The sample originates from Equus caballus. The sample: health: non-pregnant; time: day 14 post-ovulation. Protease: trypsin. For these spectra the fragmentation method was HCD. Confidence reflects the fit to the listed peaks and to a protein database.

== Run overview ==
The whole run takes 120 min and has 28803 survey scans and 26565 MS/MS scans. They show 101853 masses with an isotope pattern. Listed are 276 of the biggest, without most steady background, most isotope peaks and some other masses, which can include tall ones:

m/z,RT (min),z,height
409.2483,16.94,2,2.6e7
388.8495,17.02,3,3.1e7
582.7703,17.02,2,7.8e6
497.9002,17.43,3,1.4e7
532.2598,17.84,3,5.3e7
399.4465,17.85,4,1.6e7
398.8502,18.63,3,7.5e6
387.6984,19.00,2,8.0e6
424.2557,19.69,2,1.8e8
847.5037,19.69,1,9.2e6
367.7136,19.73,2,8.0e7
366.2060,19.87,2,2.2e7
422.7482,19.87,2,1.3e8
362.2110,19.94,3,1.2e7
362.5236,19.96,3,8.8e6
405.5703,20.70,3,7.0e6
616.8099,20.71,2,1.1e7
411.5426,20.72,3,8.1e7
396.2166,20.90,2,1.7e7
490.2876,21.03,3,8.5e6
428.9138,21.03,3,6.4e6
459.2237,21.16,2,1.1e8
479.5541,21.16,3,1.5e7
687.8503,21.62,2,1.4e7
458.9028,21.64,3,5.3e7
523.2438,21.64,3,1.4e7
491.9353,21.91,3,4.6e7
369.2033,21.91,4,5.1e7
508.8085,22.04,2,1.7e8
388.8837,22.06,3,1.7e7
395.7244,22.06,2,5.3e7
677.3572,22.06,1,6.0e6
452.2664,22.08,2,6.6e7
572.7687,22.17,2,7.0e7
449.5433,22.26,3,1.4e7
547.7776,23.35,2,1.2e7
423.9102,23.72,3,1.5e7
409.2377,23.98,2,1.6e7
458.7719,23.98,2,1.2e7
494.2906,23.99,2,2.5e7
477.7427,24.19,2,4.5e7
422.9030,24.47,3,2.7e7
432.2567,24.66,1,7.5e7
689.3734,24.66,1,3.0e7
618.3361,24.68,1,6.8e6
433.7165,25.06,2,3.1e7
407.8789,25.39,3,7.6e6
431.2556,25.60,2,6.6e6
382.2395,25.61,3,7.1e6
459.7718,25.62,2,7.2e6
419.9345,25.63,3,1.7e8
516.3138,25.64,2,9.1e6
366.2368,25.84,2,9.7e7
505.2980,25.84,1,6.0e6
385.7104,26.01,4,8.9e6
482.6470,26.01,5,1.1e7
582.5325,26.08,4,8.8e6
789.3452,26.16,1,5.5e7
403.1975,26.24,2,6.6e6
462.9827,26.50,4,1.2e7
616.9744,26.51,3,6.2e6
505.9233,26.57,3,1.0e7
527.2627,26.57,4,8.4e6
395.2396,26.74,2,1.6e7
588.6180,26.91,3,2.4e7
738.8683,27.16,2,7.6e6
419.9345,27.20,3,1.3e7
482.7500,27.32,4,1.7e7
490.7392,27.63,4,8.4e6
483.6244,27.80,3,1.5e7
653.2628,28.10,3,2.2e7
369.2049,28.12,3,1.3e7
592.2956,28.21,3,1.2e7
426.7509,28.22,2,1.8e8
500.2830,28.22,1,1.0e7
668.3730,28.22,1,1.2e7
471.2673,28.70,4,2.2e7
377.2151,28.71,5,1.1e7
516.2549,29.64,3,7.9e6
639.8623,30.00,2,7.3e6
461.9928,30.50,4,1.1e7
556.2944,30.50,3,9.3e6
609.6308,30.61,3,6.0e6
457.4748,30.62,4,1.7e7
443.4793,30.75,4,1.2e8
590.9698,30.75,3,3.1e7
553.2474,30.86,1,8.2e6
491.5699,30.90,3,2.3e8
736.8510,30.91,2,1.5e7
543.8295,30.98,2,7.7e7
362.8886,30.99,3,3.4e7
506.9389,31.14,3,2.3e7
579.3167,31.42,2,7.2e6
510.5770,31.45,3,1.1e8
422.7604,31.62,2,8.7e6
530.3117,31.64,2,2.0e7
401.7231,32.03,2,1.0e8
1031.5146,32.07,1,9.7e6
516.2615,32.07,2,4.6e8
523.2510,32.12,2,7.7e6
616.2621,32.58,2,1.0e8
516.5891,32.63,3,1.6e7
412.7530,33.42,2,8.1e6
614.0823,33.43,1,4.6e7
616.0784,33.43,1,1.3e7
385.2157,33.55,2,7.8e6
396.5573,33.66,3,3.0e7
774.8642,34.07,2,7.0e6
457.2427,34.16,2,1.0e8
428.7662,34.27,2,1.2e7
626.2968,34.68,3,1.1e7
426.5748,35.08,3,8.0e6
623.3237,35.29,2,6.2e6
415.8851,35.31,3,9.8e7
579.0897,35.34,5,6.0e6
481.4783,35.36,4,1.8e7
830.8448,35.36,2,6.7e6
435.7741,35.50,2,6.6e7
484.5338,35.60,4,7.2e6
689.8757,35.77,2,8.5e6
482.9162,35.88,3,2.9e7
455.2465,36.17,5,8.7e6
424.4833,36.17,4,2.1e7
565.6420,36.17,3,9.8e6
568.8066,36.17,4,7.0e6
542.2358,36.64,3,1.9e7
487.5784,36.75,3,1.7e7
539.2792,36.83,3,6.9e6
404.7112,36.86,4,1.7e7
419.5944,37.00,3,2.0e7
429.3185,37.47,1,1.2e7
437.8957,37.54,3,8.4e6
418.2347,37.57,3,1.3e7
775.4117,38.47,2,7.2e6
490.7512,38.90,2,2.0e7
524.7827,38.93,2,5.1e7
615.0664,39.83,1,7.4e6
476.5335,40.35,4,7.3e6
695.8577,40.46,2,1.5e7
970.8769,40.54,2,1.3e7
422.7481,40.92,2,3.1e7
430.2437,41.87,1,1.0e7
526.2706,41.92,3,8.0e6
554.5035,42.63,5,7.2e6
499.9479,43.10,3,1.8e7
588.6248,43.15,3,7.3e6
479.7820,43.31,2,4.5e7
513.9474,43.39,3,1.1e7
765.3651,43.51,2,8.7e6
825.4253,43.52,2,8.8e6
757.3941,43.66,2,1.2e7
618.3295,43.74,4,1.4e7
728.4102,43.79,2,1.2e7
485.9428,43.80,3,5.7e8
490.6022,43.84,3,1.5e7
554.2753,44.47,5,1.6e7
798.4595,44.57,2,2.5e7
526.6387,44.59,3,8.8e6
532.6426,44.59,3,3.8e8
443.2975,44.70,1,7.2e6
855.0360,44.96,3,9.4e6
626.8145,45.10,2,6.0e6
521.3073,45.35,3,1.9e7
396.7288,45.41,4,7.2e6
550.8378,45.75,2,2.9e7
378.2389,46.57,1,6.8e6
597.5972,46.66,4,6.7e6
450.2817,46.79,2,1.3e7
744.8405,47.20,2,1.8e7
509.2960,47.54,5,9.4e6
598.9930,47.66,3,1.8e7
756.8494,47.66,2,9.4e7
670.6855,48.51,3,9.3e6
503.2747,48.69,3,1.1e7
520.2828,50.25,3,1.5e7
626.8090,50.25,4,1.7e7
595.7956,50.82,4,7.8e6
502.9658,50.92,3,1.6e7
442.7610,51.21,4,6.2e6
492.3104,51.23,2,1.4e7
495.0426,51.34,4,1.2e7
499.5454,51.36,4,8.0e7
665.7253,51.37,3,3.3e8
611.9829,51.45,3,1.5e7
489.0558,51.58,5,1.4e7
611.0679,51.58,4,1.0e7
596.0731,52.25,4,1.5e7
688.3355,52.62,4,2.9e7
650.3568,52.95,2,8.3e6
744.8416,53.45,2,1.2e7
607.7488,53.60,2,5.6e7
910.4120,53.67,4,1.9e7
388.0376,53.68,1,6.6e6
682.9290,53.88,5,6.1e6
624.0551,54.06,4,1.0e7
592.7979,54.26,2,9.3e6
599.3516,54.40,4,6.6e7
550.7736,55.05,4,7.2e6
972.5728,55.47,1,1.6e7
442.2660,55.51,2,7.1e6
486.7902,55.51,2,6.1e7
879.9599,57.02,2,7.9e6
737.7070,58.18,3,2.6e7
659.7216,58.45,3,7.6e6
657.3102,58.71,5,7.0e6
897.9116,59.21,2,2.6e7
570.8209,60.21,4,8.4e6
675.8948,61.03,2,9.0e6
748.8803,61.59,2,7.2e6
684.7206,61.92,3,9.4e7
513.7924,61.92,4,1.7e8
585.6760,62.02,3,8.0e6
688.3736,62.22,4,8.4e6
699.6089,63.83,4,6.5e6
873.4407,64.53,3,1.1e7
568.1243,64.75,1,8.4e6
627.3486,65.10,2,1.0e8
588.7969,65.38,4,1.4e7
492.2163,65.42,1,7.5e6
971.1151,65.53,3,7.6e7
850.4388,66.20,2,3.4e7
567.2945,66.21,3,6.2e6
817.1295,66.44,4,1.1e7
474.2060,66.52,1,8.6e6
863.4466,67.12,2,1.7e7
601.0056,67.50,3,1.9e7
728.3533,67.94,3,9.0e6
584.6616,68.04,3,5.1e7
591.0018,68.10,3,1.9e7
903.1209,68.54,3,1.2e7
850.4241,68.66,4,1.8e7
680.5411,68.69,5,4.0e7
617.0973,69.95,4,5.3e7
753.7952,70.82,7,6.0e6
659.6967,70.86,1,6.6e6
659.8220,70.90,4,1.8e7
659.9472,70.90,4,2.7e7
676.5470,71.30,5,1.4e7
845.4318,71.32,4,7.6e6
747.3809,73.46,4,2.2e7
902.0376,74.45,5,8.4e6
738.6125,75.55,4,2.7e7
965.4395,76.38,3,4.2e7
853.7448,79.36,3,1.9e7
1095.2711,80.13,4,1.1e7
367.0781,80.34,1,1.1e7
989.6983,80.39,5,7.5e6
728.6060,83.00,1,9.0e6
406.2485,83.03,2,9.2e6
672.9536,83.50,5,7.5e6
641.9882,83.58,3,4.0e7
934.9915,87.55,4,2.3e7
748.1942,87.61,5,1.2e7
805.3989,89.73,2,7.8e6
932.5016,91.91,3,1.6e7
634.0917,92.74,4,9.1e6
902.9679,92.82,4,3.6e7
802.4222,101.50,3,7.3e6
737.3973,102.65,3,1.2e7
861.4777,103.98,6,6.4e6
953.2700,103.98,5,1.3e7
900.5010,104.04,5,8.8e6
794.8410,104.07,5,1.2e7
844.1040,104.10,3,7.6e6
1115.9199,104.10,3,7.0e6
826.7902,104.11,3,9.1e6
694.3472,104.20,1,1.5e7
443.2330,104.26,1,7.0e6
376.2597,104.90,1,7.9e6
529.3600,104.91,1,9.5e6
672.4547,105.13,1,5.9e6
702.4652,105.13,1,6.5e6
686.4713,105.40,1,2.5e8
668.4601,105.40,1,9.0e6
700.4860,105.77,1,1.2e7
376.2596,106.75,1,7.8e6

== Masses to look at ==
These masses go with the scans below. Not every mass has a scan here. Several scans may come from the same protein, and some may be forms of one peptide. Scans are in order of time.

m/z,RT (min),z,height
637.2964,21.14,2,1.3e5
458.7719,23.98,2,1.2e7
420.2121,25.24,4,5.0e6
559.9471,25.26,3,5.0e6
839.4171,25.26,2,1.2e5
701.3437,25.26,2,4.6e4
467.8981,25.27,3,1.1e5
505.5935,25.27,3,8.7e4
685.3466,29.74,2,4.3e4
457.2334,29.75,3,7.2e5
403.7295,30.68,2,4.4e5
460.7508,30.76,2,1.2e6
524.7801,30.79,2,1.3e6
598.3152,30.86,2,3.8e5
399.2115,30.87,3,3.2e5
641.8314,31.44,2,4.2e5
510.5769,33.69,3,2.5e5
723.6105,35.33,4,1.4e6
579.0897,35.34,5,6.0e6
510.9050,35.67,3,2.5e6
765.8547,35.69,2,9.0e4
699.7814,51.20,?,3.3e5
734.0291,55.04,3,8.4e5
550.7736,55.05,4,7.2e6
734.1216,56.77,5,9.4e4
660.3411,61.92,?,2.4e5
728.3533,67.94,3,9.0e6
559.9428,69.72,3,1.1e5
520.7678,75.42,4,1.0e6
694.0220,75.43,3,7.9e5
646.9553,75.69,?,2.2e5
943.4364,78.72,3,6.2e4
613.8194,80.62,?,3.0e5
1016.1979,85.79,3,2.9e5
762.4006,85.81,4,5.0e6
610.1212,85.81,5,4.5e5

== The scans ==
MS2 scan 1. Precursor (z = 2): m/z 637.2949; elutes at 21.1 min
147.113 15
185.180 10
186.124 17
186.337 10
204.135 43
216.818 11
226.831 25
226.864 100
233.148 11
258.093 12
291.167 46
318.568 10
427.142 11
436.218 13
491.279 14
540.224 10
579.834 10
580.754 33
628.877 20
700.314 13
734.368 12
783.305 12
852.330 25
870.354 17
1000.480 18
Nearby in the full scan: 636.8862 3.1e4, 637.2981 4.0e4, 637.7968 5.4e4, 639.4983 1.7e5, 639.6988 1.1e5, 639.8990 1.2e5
Peak labels:
147.11: y1 +K
204.14: y2 +G
291.17: y3 +S
491.28: y5 +SI
734.37: y7 +QD
436.22: y8^2 +H
1000.48: y9 +E
580.75: y10^2 +C[+57.0215]
540.22: b4
783.31: b6 +QD
186.12: y2-H2O
852.33: b7-H2O
427.14: int(C[+57.0215]EH)
Potential peptides:
  IC[+57.0215]EHQDSISGK (99%)
Source protein: Albumin (ALB, P35747)

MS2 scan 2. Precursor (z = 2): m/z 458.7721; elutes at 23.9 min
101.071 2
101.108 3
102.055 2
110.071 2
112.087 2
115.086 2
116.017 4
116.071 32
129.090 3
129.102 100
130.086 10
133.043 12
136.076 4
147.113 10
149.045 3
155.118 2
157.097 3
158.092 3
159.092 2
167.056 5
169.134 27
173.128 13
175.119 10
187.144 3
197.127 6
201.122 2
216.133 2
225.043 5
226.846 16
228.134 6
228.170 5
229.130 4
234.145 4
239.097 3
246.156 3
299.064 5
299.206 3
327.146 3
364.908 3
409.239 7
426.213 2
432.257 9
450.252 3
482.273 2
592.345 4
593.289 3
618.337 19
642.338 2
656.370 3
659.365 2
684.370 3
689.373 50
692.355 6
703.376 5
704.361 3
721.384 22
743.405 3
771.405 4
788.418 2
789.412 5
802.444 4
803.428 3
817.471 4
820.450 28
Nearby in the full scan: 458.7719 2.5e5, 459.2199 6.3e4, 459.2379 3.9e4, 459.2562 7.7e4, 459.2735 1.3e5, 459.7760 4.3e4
Peak labels:
175.12: y1 +R
246.16: y2 +A
432.26: y4 +SV
618.34: y5 +W
689.37: y6 +A
817.47: y7 +K
409.24: y7^2
228.17: b2 +VK
299.21: b3 +A
158.09: y1-NH3
229.13: y2-NH3
234.15: b4-H2O^2
101.11: imm(K)
112.09: imm(R-NH3)
159.09: imm(W)
Potential peptides:
  VKAWSVAR (99%)
Source protein: Albumin (ALB, P35747)

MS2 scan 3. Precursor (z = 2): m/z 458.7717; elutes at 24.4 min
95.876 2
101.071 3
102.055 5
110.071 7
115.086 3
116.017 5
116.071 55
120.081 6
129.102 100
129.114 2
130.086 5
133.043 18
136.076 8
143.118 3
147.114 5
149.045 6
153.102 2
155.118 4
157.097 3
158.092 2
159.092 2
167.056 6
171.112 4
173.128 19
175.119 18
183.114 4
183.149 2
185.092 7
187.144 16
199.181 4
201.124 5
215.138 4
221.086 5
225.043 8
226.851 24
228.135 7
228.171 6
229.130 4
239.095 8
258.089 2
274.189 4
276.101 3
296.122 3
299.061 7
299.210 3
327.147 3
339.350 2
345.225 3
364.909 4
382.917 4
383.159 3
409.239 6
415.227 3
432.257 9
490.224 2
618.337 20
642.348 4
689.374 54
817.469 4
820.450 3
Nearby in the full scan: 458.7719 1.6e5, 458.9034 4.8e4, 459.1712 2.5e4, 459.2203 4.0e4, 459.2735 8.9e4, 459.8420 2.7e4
The same precursor as scan 2. Recurring here: scan 2's b2, b3, y1, y4, y5, y6, y7 and y7^2.
Peak labels:
175.12: y1 +R
345.23: y3 +VA
432.26: y4 +S
618.34: y5 +W
689.37: y6 +A
817.47: y7 +K
409.24: y7^2
228.17: b2 +VK
299.21: b3 +A
158.09: y1-NH3
229.13: y2-NH3
415.23: y4-NH3
129.11: imm(R)
159.09: imm(W)
Potential peptides:
  VKAWSVAR (99%)
Source protein: Albumin (ALB, P35747)

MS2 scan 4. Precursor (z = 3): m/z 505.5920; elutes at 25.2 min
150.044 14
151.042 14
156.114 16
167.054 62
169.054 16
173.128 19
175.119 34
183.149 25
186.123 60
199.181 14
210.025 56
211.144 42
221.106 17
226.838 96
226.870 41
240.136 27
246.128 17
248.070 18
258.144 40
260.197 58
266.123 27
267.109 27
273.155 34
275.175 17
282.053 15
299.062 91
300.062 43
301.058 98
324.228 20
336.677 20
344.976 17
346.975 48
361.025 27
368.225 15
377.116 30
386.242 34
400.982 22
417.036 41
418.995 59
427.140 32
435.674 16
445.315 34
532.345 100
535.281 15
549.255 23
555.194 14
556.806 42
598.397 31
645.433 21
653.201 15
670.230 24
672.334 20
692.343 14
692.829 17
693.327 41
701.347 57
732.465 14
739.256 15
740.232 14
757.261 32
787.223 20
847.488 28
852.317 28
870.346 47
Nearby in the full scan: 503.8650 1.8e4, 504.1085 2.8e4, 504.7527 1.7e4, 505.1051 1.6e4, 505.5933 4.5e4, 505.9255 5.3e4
Compared with scan 1, the neutral mass is about 241.18 Da heavier. Moved by the same mass, divided by the ion's charge: that scan's y2 to 445.32 (y4 here), y3 to 532.35 (y5 here), y5 to 732.47 (y7 here), y8^2 to 556.81 (y10^2 here), y10^2 to 701.35 (y12^2 here).
Peak labels:
260.20: y2 +LK
445.32: y4 +GK
532.35: y5 +S
645.43: y6 +I
732.47: y7 +S
847.49: y8 +D
556.81: y10^2 +HQ
701.35: y12^2 +C[+57.0215]E
870.35: b7
435.67: b7^2
692.34: y12-H2O^2
692.83: y12-NH3^2
852.32: b7-H2O
246.13: a2
240.14: int(ISG-H2O)
258.14: int(ISG)
273.16: int(SGK)
386.24: int(ISGK)
427.14: int(C[+57.0215]EH)
Potential peptides:
  IC[+57.0215]EHQDSISGKLK (99%)
Source protein: Albumin (ALB, P35747)

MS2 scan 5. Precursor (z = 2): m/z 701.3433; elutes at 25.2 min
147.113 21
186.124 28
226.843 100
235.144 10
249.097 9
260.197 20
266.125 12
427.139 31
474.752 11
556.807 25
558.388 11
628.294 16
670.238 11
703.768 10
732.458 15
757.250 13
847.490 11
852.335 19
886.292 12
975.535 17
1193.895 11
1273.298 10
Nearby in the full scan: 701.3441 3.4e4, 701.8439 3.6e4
Relative to scan 4, the neutral mass is about 113.08 Da lighter. The two peak together, so the shorter may have broken off the longer in the ion source. The peaks in common include that scan's y2, y7, y8 and y10^2. Shifted by that mass: that scan's b7 to 757.25 (b6 here).
Peak labels:
147.11: y1 +K
260.20: y2 +L
732.46: y7
847.49: y8 +D
975.54: y9 +Q
556.81: y10^2 +H
427.14: b3 +C[+57.0215]EH
670.24: b5 +QD
757.25: b6 +S
628.29: b11^2
852.34: b7-H2O
186.12: int(GK)
266.13: int(HQ)
Potential peptides:
  C[+57.0215]EHQDSISGKLK (99%)
Source protein: Albumin (ALB, P35747)

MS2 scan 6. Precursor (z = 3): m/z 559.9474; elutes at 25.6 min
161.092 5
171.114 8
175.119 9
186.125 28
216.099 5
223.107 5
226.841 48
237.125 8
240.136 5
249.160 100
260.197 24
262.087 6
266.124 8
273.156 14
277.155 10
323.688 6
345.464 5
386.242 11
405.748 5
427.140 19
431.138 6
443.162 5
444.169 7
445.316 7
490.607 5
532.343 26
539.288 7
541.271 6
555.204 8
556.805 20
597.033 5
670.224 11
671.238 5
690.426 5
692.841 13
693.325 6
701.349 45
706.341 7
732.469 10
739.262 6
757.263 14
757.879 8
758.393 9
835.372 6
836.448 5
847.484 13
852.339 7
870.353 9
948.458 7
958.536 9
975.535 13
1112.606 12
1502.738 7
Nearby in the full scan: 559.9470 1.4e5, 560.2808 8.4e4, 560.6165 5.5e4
Against scan 4, the neutral mass is about 163.07 Da heavier. The two peak together, so the shorter may have broken off the longer in the ion source. The peaks in common include scan 4's y2, y4, y5, y7, y8, y10^2 and y12^2.
Peak labels:
260.20: y2 +LK
445.32: y4 +GK
532.34: y5 +S
732.47: y7 +SI
847.48: y8 +D
975.54: y9 +Q
1112.61: y10 +H
556.81: y10^2
701.35: y12^2 +C[+57.0215]E
757.88: y13^2 +I
277.16: b2 +YI
958.54: y9-NH3
692.84: y12-NH3^2
249.16: a2
186.13: int(GK)
266.12: int(HQ)
273.16: int(SGK)
386.24: int(ISGK)
427.14: int(C[+57.0215]EH)
Potential peptides:
  YIC[+57.0215]EHQDSISGKLK (99%)
Source protein: Albumin (ALB, P35747)

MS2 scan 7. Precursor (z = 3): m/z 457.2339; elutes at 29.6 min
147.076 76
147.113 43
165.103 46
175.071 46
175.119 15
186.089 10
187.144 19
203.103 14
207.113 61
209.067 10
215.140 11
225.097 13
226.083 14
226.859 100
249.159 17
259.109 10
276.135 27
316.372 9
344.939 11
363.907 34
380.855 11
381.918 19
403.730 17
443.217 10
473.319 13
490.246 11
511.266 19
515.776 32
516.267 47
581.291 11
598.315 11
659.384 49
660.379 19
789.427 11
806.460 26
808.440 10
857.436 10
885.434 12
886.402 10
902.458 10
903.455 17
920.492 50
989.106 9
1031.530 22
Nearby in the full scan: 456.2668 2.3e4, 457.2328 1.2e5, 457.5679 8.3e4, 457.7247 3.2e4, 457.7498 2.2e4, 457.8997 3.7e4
Peak labels:
147.11: y1 +K
473.32: y4 +RAV
659.38: y6 +GE
806.46: y7 +F
403.73: y7^2
920.49: y8 +N
598.32: y10^2 +FQ
175.07: b2 +SS
789.43: y7-NH3
1031.53: y9-NH3
515.78: y9-H2O^2
516.27: y9-NH3^2
147.08: a2
276.14: int(FQ)
Potential peptides:
  SSFQNFGERAVK (99%)
Source protein: Albumin (ALB, P35747)

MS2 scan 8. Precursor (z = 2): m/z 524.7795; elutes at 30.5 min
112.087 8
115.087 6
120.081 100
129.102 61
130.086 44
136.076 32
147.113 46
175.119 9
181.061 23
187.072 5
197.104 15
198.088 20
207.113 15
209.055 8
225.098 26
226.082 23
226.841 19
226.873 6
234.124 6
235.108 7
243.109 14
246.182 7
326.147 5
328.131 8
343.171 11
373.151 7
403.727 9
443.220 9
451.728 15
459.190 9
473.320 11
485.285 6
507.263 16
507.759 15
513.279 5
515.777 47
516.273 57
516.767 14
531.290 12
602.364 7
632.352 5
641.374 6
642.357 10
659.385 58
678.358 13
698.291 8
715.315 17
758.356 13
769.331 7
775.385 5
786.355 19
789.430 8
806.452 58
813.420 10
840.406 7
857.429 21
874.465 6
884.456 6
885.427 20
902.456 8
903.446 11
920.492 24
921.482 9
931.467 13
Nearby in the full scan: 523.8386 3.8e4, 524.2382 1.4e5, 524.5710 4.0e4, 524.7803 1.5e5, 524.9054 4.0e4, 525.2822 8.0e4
Against scan 7, this peptide measures about 321.14 Da lighter. Shared peaks include that scan's y1, y4, y6, y7, y7^2 and y8.
Peak labels:
147.11: y1 +K
246.18: y2 +V
473.32: y4 +RA
602.36: y5 +E
659.39: y6 +G
806.45: y7 +F
403.73: y7^2
920.49: y8 +N
243.11: b2 +QN
902.46: b8
451.73: b8^2
129.10: y1-H2O
130.09: y1-NH3
641.37: y6-H2O
642.36: y6-NH3
789.43: y7-NH3
225.10: b2-H2O
226.08: b2-NH3
373.15: b3-NH3
715.32: b6-NH3
786.36: b7-NH3
885.43: b8-NH3
443.22: b8-NH3^2
515.78: parent-H2O^2
516.27: parent-NH3^2
187.07: int(GE)
343.17: int(GER)
112.09: imm(R-NH3)
120.08: imm(F)
Potential peptides:
  QNFGERAVK (99%)
Source protein: Albumin (ALB, P35747)

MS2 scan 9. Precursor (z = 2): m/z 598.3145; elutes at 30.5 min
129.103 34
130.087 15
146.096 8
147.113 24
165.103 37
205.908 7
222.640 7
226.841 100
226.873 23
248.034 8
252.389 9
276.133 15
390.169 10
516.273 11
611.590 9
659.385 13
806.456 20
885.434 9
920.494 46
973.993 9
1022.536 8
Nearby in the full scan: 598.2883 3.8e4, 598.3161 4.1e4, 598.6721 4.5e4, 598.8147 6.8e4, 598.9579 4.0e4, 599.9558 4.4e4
Against scan 8, this peptide measures about 147.07 Da heavier. The peaks in common include that scan's y1, y6, y7 and y8.
Peak labels:
147.11: y1 +K
659.39: y6
806.46: y7 +F
920.49: y8 +N
276.13: b2 +FQ
129.10: y1-H2O
130.09: y1-NH3
516.27: y9-NH3^2
Potential peptides:
  FQNFGERAVK (90%)
Source protein: Albumin (ALB, P35747)

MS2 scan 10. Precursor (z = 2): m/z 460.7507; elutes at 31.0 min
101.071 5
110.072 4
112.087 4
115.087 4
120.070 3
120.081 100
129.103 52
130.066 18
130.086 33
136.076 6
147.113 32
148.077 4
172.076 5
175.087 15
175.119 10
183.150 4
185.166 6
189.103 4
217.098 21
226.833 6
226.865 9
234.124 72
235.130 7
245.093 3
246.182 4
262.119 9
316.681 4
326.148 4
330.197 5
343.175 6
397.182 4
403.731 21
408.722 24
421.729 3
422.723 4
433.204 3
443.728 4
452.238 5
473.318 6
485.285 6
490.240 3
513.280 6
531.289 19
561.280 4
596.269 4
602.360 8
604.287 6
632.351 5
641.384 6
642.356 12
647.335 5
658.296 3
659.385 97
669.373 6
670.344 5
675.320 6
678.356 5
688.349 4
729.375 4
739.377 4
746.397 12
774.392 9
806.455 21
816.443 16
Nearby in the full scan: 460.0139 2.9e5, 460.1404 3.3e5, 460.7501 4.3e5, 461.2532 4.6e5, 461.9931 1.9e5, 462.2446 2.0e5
Compared with scan 8, this peptide measures about 128.06 Da lighter. The two peak together, so the shorter may have broken off the longer in the ion source. Shared peaks include that scan's y1, y2, y4, y5, y6, y7 and y7^2. Shifted by that mass: scan 8's b8 to 774.39 (b7 here).
Peak labels:
147.11: y1 +K
246.18: y2 +V
473.32: y4 +RA
602.36: y5 +E
659.39: y6 +G
330.20: y6^2
806.46: y7 +F
403.73: y7^2
262.12: b2 +NF
604.29: b5 +GER
675.32: b6 +A
774.39: b7 +V
129.10: y1-H2O
130.09: y1-NH3
642.36: y6-NH3
245.09: b2-NH3
658.30: b6-NH3
234.12: a2
746.40: a7
452.24: parent-NH3^2
343.18: int(GER)
490.24: int(FGER)
112.09: imm(R-NH3)
120.08: imm(F)
235.13: a2 isotope
Potential peptides:
  NFGERAVK (99%)
Source protein: Albumin (ALB, P35747)

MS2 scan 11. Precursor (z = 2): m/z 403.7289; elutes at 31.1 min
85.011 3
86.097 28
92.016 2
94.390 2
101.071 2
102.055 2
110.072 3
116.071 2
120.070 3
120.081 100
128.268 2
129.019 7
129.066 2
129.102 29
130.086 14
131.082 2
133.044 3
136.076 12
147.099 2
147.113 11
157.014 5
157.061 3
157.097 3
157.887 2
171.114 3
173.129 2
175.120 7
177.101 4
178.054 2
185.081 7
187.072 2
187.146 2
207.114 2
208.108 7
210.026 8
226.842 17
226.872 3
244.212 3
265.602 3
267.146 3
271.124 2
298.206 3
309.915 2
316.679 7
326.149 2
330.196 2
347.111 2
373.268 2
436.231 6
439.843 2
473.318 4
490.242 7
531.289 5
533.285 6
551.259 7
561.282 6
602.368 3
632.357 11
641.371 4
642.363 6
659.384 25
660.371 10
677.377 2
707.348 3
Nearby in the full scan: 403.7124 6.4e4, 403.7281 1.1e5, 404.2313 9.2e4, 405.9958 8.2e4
Against scan 10, this peptide measures about 114.04 Da lighter. Recurring here: that scan's y1, y4, y5, y6 and y6^2. Shifted by that mass: that scan's b5 to 490.24 (b4 here), b6 to 561.28 (b5 here).
Peak labels:
147.11: y1 +K
473.32: y4 +RAV
602.37: y5 +E
659.38: y6 +G
330.20: y6^2
490.24: b4
561.28: b5 +A
129.10: y1-H2O
130.09: y1-NH3
641.37: y6-H2O
642.36: y6-NH3
177.10: a2
533.29: a5
171.11: int(AV)
187.07: int(GE)
102.06: imm(E)
120.08: imm(F)
Potential peptides:
  FGERAVK (99%)
Source protein: Albumin (ALB, P35747)

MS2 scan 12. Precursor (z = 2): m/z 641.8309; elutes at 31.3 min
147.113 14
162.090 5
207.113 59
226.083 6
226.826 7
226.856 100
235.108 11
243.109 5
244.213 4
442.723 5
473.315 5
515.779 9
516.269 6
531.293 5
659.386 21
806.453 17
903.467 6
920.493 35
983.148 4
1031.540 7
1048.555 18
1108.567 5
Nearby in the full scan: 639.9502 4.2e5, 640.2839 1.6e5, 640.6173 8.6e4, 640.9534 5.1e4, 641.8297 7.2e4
Against scan 7, the neutral mass is about 87.03 Da lighter. The peaks in common include that scan's y1, y4, y6, y7 and y8.
Peak labels:
147.11: y1 +K
473.32: y4 +RAV
659.39: y6 +GE
806.45: y7 +F
920.49: y8 +N
1048.56: y9 +Q
235.11: b2 +SF
903.47: y8-NH3
515.78: y9-H2O^2
516.27: y9-NH3^2
207.11: a2
243.11: int(QN)
Potential peptides:
  SFQNFGERAVK (99%)
Source protein: Albumin (ALB, P35747)

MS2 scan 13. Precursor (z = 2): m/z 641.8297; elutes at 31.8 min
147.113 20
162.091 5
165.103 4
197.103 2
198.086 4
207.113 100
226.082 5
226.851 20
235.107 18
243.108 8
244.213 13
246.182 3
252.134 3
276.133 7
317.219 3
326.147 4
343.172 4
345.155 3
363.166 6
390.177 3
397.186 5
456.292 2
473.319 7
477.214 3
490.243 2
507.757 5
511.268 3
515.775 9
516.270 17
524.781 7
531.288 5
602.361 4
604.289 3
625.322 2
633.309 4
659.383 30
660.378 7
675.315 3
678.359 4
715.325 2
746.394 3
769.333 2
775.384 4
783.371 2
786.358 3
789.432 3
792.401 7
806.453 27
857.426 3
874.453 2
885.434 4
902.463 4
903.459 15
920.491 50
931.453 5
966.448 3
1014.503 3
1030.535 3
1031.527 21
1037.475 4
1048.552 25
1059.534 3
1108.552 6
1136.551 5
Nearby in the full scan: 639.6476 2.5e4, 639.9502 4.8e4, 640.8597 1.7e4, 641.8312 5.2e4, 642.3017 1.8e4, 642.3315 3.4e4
The same precursor as scan 12. Recurring here: scan 12's b2, y1, y4, y6, y7, y8 and y9.
Peak labels:
147.11: y1 +K
246.18: y2 +V
317.22: y3 +A
473.32: y4 +R
602.36: y5 +E
659.38: y6 +G
806.45: y7 +F
920.49: y8 +N
1048.55: y9 +Q
524.78: y9^2
235.11: b2 +SF
363.17: b3 +Q
477.21: b4 +N
966.45: b8
1037.48: b9 +A
1136.55: b10 +V
456.29: y4-NH3
789.43: y7-NH3
903.46: y8-NH3
1030.54: y9-H2O
1031.53: y9-NH3
515.78: y9-H2O^2
516.27: y9-NH3^2
345.16: b3-H2O
207.11: a2
1108.55: a10
633.31: parent-NH3^2
243.11: int(QN)
276.13: int(FQ)
343.17: int(GER)
390.18: int(FQN)
490.24: int(FGER)
Potential peptides:
  SFQNFGERAVK (99%)
Source protein: Albumin (ALB, P35747)

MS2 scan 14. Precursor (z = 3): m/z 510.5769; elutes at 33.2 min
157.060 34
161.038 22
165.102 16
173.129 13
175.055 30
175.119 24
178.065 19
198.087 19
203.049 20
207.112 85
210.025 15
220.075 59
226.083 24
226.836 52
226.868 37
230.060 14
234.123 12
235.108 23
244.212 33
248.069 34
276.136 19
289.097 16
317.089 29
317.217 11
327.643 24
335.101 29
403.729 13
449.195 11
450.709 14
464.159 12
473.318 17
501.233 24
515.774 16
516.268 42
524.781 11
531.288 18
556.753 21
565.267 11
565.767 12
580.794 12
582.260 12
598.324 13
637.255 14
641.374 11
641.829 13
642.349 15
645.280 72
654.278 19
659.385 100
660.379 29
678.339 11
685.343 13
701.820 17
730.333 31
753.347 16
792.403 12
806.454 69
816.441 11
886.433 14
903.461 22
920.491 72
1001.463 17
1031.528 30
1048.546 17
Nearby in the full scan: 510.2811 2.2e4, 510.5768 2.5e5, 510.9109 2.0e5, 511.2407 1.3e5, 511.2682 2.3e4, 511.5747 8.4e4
Relative to scan 7, this peptide measures about 160.03 Da heavier. Shared peaks include scan 7's y4, y6, y7, y7^2 and y8. Moved by the same mass: that scan's b2 to 335.10 (b3 here).
Peak labels:
317.22: y3 +AVK
473.32: y4 +R
659.39: y6 +GE
806.45: y7 +F
403.73: y7^2
920.49: y8 +N
1048.55: y9 +Q
524.78: y9^2
641.83: y11^2 +SF
685.34: y12^2 +S
248.07: b2 +C[+57.0215]S
335.10: b3 +S
641.37: y6-H2O
642.35: y6-NH3
903.46: y8-NH3
1031.53: y9-NH3
515.77: y9-H2O^2
516.27: y9-NH3^2
230.06: b2-H2O
317.09: b3-H2O
464.16: b4-H2O
220.08: a2
207.11: int(SF-CO)
235.11: int(SF)
276.14: int(FQ)
Potential peptides:
  C[+57.0215]SSFQNFGERAVK (99%)
Source protein: Albumin (ALB, P35747)

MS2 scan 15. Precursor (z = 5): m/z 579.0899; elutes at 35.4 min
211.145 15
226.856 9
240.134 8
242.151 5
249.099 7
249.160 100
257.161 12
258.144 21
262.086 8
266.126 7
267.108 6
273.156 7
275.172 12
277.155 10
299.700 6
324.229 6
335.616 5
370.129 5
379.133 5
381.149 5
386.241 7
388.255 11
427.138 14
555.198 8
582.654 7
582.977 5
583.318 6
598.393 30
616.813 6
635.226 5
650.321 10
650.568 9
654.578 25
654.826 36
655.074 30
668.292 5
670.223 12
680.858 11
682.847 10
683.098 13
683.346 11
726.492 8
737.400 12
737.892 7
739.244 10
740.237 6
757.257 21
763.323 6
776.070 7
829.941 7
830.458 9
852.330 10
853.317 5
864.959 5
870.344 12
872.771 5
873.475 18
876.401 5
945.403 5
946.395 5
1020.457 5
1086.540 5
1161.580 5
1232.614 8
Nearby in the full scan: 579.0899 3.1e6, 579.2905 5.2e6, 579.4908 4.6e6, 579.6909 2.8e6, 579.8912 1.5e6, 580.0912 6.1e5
Peak labels:
275.17: y2 +QK
388.26: y3 +L
598.39: y5 +PL
299.70: y5^2
726.49: y6 +K
1161.58: y9 +C[+57.0215]C[+57.0215]D
1232.61: y10 +A
616.81: y10^2
680.86: y11^2 +K
737.40: y12^2 +L
873.48: y15^2 +SGK
582.65: y15^3
776.07: y20^3
277.16: b2 +YI
257.16: y2-H2O
258.14: y2-NH3
864.96: y15-NH3^2
249.16: a2
211.15: int(PL)
242.15: int(LQ)
249.10: int(EH-H2O)
266.13: int(HQ)
267.11: int(EH)
273.16: int(SGK)
324.23: int(PLL)
381.15: int(HQD)
386.24: int(ISGK)
427.14: int(C[+57.0215]EH)
555.20: int(C[+57.0215]EHQ)
Potential peptides:
  YIC[+57.0215]EHQDSISGKLKAC[+57.0215]C[+57.0215]DKPLLQK (99%)
Source protein: Albumin (ALB, P35747)

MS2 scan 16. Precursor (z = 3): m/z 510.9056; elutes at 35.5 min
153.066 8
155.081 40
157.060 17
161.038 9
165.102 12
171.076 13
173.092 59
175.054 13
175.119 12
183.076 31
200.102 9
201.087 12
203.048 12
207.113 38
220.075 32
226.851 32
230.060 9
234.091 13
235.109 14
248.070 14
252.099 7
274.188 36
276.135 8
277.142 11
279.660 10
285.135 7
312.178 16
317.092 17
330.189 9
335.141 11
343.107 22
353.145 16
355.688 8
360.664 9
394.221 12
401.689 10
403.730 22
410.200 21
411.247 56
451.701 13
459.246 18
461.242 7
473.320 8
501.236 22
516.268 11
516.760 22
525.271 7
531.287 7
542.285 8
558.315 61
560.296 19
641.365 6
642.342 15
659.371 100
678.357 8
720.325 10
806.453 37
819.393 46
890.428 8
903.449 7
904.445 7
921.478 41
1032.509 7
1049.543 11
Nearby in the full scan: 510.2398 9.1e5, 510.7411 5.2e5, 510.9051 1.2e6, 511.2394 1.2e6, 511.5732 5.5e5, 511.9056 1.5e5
Relative to scan 14, the neutral mass is about 0.99 Da heavier. Recurring here: that scan's b2, y4, y7 and y7^2. Moved by the same mass, divided by the ion's charge: that scan's y8 to 921.48, y9 to 1049.54, y9^2 to 525.27.
Peak labels:
473.32: y4
806.45: y7 +FGE
403.73: y7^2
921.48: y8 +N[+0.9840]
461.24: y8^2
1049.54: y9 +Q
525.27: y9^2
248.07: b2 +C[+57.0215]S
641.37: y6-H2O
904.45: y8-NH3
1032.51: y9-NH3
516.27: y9-H2O^2
516.76: y9-NH3^2
230.06: b2-H2O
317.09: b3-H2O
220.08: a2
Potential peptides:
  C[+57.0215]SSFQN[+0.9840]FGERAVK (99%)
Source protein: Albumin (ALB, P35747)

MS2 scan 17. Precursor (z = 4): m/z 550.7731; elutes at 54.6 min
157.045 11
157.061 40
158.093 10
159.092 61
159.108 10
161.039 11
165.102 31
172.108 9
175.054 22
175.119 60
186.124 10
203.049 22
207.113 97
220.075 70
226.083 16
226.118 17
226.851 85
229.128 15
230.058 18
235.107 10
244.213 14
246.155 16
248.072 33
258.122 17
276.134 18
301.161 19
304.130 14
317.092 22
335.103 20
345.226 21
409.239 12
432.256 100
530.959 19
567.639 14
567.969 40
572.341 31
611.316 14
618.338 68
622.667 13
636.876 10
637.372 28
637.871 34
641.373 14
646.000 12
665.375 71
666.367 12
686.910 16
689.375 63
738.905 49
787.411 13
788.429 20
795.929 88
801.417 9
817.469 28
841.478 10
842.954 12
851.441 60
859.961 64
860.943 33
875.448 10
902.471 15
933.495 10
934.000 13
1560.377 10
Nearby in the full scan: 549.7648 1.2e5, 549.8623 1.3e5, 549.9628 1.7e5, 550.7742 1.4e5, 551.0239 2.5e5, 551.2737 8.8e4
Relative to scan 14, this peptide measures about 670.35 Da heavier. Shared peaks include that scan's b2 and b3. Shifted by that mass, divided by the ion's charge: scan 14's y7^2 to 738.91 (y13^2 here), y9^2 to 859.96 (y15^2 here).
Peak labels:
175.12: y1 +R
246.16: y2 +A
345.23: y3 +V
432.26: y4 +S
618.34: y5 +W
689.38: y6 +A
817.47: y7 +K
409.24: y7^2
572.34: y10^2 +RAV
665.38: y12^2 +GE
738.91: y13^2 +F
795.93: y14^2 +N
530.96: y14^3
859.96: y15^2 +Q
933.50: y16^2 +F
622.67: y16^3
248.07: b2 +C[+57.0215]S
335.10: b3 +S
158.09: y1-NH3
229.13: y2-NH3
301.16: y5-NH3^2
787.41: y14-NH3^2
851.44: y15-NH3^2
230.06: b2-H2O
317.09: b3-H2O
220.08: a2
207.11: int(SF-CO)
235.11: int(SF)
276.13: int(FQ)
159.09: imm(W)
934.00: y16^2 isotope
Potential peptides:
  C[+57.0215]SSFQNFGERAVKAWSVAR (99%)
Source protein: Albumin (ALB, P35747)

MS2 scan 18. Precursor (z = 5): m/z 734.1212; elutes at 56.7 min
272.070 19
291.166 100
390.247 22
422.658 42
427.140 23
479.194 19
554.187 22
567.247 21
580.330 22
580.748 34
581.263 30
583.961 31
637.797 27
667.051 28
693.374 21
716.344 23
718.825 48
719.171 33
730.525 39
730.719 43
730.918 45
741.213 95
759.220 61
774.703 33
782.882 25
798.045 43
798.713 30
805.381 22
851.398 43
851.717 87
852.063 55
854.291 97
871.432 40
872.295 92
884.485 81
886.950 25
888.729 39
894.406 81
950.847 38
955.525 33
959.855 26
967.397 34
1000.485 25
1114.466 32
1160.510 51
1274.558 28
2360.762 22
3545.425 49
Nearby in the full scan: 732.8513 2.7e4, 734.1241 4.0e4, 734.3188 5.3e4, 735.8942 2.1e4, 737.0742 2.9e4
Peak labels:
291.17: y3 +SGK
871.43: y8
1000.49: y9 +E
1160.51: y10 +C[+57.0215]
580.75: y10^2
718.83: y12^2 +YI
782.88: y13^2 +K
798.05: y21^3
851.40: y22^3 +C[+57.0215]
894.41: y23^3 +E
759.22: b6
872.30: b7 +L
716.34: y7-H2O
272.07: b2-H2O
741.21: b6-H2O
854.29: b7-H2O
950.85: b16-NH3^2
730.53: parent-NH3^5
427.14: int(C[+57.0215]EH)
730.72: parent-NH3^5 isotope
730.92: parent-NH3^5 2nd isotope
Potential peptides:
  EC[+57.0215]C[+57.0215]HGDLLEC[+57.0215]ADDRADLAKYIC[+57.0215]EHQDSISGK at M+1 (90%)
Source protein: Albumin (ALB, P35747)

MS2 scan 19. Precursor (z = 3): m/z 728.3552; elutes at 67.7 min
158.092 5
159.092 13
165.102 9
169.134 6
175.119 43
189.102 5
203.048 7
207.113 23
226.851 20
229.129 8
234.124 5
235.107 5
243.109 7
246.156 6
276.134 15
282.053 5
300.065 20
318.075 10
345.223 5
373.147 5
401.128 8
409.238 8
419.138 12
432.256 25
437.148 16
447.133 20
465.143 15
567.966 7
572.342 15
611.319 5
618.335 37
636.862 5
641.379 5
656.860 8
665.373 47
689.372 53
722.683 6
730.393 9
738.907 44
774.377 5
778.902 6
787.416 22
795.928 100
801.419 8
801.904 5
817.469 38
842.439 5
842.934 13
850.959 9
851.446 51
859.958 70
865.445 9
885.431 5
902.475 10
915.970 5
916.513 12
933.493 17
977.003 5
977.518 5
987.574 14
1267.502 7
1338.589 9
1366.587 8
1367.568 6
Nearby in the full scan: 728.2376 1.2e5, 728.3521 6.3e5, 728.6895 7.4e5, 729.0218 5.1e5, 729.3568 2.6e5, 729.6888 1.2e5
Compared with scan 17, this peptide measures about 17.02 Da lighter. Shared peaks include that scan's y7, y7^2, y10^2, y12^2, y13^2, y14^2, y15^2 and y16^2. Moved by the same mass: that scan's b3 to 318.08.
Peak labels:
175.12: y1 +R
246.16: y2 +A
345.22: y3 +V
432.26: y4 +S
618.34: y5 +W
689.37: y6 +A
817.47: y7 +K
409.24: y7^2
987.57: y9 +AV
572.34: y10^2 +R
636.86: y11^2 +E
665.37: y12^2 +G
738.91: y13^2 +F
795.93: y14^2 +N
859.96: y15^2 +Q
933.49: y16^2 +F
977.00: y17^2 +S
318.08: b3 +C[+39.9949]SS
465.14: b4 +F
1366.59: b12
158.09: y1-NH3
229.13: y2-NH3
656.86: y12-NH3^2
730.39: y13-NH3^2
787.42: y14-NH3^2
850.96: y15-H2O^2
851.45: y15-NH3^2
300.07: b3-H2O
447.13: b4-H2O
203.05: a2
437.15: a4
1338.59: a12
722.68: parent-NH3^3
207.11: int(SF-CO)
235.11: int(SF)
243.11: int(QN)
276.13: int(FQ)
159.09: imm(W)
Potential peptides:
  C[+39.9949]SSFQNFGERAVKAWSVAR (75%)
Source protein: Albumin (ALB, P35747), if the peptide is right

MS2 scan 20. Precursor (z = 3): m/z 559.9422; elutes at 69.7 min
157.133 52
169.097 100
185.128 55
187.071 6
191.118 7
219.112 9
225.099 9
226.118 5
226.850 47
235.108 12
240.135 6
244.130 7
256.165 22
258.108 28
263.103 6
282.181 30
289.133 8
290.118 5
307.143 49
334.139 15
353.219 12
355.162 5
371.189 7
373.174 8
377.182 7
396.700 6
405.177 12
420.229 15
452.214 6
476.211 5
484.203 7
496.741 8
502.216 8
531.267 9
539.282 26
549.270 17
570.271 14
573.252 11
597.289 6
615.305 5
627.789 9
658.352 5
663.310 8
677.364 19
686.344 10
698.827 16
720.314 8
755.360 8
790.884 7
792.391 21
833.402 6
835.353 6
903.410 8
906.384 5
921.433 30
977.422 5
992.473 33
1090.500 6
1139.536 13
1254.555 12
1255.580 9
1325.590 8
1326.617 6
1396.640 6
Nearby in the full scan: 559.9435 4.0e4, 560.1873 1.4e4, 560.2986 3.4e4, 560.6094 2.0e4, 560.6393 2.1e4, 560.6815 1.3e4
Peak labels:
307.14: y2 +C[+57.0215]K
420.23: y3 +I
549.27: y4 +E
677.36: y5 +K
792.39: y6 +D
396.70: y6^2
921.43: y7 +E
992.47: y8 +A
496.74: y8^2
1139.54: y9 +F
570.27: y9^2
1254.56: y10 +D
627.79: y10^2
1325.59: y11 +A
663.31: y11^2
1396.64: y12 +A
698.83: y12^2
755.36: y13^2 +L
790.88: y14^2 +A
169.10: b2 +PA
282.18: b3 +L
353.22: b4 +A
539.28: b6 +AD
686.34: b7 +F
289.13: y2-H2O
290.12: y2-NH3
531.27: y4-H2O
903.41: y7-H2O
452.21: y7-H2O^2
658.35: a7
157.13: int(AL-CO)
185.13: int(AL)
187.07: int(AD)
191.12: int(FA-CO)
219.11: int(FA)
235.11: int(DF-CO)
244.13: int(DK)
256.17: int(ALA)
258.11: int(AAD)
263.10: int(DF)
334.14: int(ADF)
355.16: int(EDK-H2O)
371.19: int(LAAD)
373.17: int(EDK)
405.18: int(AADF)
502.22: int(EDKE)
Potential peptides:
  PALAADFAEDKEIC[+57.0215]K (99%)
Source protein: Albumin (ALB, P35747)

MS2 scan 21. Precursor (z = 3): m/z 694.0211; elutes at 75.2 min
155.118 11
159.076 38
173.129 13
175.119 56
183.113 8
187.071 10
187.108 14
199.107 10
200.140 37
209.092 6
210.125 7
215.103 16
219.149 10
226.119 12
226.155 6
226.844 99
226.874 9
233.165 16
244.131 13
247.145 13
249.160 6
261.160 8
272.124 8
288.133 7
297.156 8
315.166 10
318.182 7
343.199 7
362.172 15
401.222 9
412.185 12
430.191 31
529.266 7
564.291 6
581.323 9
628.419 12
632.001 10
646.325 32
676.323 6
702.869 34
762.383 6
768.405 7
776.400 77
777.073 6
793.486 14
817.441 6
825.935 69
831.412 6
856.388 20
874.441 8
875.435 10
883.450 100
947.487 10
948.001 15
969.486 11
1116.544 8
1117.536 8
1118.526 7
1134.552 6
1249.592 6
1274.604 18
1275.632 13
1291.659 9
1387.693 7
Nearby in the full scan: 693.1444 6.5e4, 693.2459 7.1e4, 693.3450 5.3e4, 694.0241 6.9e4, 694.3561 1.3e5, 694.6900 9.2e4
Peak labels:
175.12: y1 +R
581.32: y4 +YSR
1291.66: y10
646.33: y10^2
702.87: y11^2 +L
776.40: y12^2 +F
825.94: y13^2 +V
883.45: y14^2 +D
632.00: y15^3 +K
187.07: b2 +DA
315.17: b3 +K
430.19: b4 +D
529.27: b5 +V
676.32: b6 +F
947.49: b9 +LGT
875.44: b15^2
401.22: y3-NH3
564.29: y4-NH3
856.39: y6-NH3
969.49: y7-NH3
1116.54: y8-NH3
1274.60: y10-NH3
1387.69: y11-NH3
874.44: y14-H2O^2
297.16: b3-H2O
412.19: b4-H2O
159.08: a2
187.11: int(DV-CO)
200.14: int(AK)
215.10: int(DV)
219.15: int(VF-CO)
233.17: int(FL-CO)
244.13: int(KD)
247.15: int(VF)
261.16: int(FL)
318.18: int(FLG)
343.20: int(KDV)
362.17: int(DVF)
Potential peptides:
  DAKDVFLGTFLYEYSRR (99%)
Source protein: Albumin (ALB, P35747)

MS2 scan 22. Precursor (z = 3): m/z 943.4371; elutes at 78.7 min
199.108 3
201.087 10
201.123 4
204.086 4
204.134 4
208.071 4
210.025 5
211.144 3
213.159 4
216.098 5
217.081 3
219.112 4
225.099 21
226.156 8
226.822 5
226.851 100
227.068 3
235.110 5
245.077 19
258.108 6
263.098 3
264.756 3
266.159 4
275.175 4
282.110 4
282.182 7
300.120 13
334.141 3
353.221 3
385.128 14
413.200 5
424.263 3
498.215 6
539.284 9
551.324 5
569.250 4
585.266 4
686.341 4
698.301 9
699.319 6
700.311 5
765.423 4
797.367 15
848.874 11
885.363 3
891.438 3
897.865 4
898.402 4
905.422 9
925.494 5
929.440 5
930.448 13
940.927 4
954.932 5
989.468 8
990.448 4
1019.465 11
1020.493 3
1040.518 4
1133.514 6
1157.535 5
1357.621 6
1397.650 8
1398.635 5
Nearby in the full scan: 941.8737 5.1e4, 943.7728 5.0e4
Peak labels:
1019.47: y10
225.10: b2 +SH
385.13: b3 +C[+57.0215]
498.22: b4 +I
569.25: b5 +A
698.30: b6 +E
797.37: b7 +V
585.27: b10^2 +KED
1397.65: b12 +DL
699.32: b12^2
848.87: b15^2 +PSD
905.42: b16^2 +L
989.47: b18^2 +PA
245.08: y2-H2O
1157.54: y22-NH3^2
258.11: int(AAD)
282.11: int(PSD-H2O)
282.18: int(LPA)
300.12: int(PSD)
334.14: int(ADF)
353.22: int(PALA)
413.20: int(DLPS)
539.28: int(PALAAD)
Potential peptides:
  SHC[+57.0215]IAEVKEDDLPSDLPALAADFAED (90%)
Source protein: Albumin (ALB, P35747)

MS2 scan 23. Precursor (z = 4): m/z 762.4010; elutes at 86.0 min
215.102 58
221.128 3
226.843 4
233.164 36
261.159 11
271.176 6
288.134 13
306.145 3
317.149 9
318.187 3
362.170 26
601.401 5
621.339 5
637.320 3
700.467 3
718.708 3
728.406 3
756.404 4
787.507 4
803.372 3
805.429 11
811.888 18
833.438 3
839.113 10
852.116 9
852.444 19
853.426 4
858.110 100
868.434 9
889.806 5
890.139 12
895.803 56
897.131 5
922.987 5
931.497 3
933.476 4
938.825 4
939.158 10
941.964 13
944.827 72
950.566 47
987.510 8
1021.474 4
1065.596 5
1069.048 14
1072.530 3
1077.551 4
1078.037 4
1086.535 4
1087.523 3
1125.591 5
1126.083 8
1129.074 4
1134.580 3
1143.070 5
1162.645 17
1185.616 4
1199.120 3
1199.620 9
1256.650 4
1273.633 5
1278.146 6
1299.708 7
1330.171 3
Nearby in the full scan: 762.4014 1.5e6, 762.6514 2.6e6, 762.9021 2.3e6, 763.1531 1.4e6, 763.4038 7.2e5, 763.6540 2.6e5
Peak labels:
601.40: y5
700.47: y6 +V
787.51: y7 +S
950.57: y8 +Y
1065.60: y9 +D
1162.65: y10 +P
1299.71: y11 +H
728.41: y12^2 +R
931.50: y15^2 +YSR
621.34: y15^3
1077.55: y17^2 +YE
718.71: y17^3
756.40: y18^3 +L
805.43: y19^3 +F
839.11: y20^3 +T
858.11: y21^3 +G
895.80: y22^3 +L
944.83: y23^3 +F
215.10: b2 +DV
362.17: b3 +F
271.18: y2-NH3
922.99: y15-NH3^2
987.51: y16-NH3^2
1069.05: y17-NH3^2
1125.59: y18-NH3^2
1199.12: y19-NH3^2
1278.15: y21-NH3^2
233.16: int(FL-CO)
261.16: int(FL)
288.13: int(GTF-H2O)
306.15: int(GTF)
1126.08: y18-NH3^2 isotope
1199.62: y19-NH3^2 isotope
Potential peptides:
  DVFLGTFLYEYSRRHPDYSVSLLLR (99%)
Source protein: Albumin (ALB, P35747)

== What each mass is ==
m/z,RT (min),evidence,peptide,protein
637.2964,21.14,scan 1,IC[+57.0215]EHQDSISGK,ALB
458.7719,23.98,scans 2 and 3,VKAWSVAR,ALB
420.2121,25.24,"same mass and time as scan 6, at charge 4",YIC[+57.0215]EHQDSISGKLK,ALB
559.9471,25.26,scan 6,YIC[+57.0215]EHQDSISGKLK,ALB
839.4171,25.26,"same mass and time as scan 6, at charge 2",YIC[+57.0215]EHQDSISGKLK,ALB
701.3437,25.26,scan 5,C[+57.0215]EHQDSISGKLK,ALB
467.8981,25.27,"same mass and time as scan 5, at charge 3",C[+57.0215]EHQDSISGKLK,ALB
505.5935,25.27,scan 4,IC[+57.0215]EHQDSISGKLK,ALB
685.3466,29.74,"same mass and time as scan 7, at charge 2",SSFQNFGERAVK,ALB
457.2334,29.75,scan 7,SSFQNFGERAVK,ALB
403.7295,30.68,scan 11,FGERAVK,ALB
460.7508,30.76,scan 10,NFGERAVK,ALB
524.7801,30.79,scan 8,QNFGERAVK,ALB
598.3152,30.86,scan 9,FQNFGERAVK,ALB
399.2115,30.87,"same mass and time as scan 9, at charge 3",FQNFGERAVK,ALB
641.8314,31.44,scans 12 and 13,SFQNFGERAVK,ALB
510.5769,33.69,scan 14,C[+57.0215]SSFQNFGERAVK,ALB
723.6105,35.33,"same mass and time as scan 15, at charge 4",YIC[+57.0215]EHQDSISGKLKAC[+57.0215]C[+57.0215]DKPLLQK,ALB
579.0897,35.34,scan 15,YIC[+57.0215]EHQDSISGKLKAC[+57.0215]C[+57.0215]DKPLLQK,ALB
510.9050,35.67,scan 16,C[+57.0215]SSFQN[+0.9840]FGERAVK,ALB
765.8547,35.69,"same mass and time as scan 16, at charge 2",C[+57.0215]SSFQN[+0.9840]FGERAVK,ALB
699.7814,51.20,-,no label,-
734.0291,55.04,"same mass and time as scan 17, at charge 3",C[+57.0215]SSFQNFGERAVKAWSVAR,ALB
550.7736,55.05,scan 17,C[+57.0215]SSFQNFGERAVKAWSVAR,ALB
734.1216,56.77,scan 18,EC[+57.0215]C[+57.0215]HGDLLEC[+57.0215]ADDRADLAKYIC[+57.0215]EHQDSISGK at M+1,ALB
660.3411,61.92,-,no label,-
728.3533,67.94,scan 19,C[+39.9949]SSFQNFGERAVKAWSVAR (uncertain),"ALB, if the peptide is right"
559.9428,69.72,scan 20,PALAADFAEDKEIC[+57.0215]K,ALB
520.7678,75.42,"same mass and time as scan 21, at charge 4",DAKDVFLGTFLYEYSRR,ALB
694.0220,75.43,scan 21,DAKDVFLGTFLYEYSRR,ALB
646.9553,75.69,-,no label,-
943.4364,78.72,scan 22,SHC[+57.0215]IAEVKEDDLPSDLPALAADFAED,ALB
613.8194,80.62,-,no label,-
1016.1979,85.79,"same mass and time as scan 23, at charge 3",DVFLGTFLYEYSRRHPDYSVSLLLR,ALB
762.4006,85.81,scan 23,DVFLGTFLYEYSRRHPDYSVSLLLR,ALB
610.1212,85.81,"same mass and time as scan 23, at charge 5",DVFLGTFLYEYSRRHPDYSVSLLLR,ALB

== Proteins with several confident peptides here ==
- Scans 1, 2, 3, 4, 5, 6, 7, 8, 9, 10, 11, 12, 13, 14, 15, 16, 17, 18, 20, 21, 22 and 23: 19 peptides of Albumin (ALB, P35747). These scans cover residues 223-241, 267-340 and 344-371 of its 607 residues. Scan 19 may belong here too.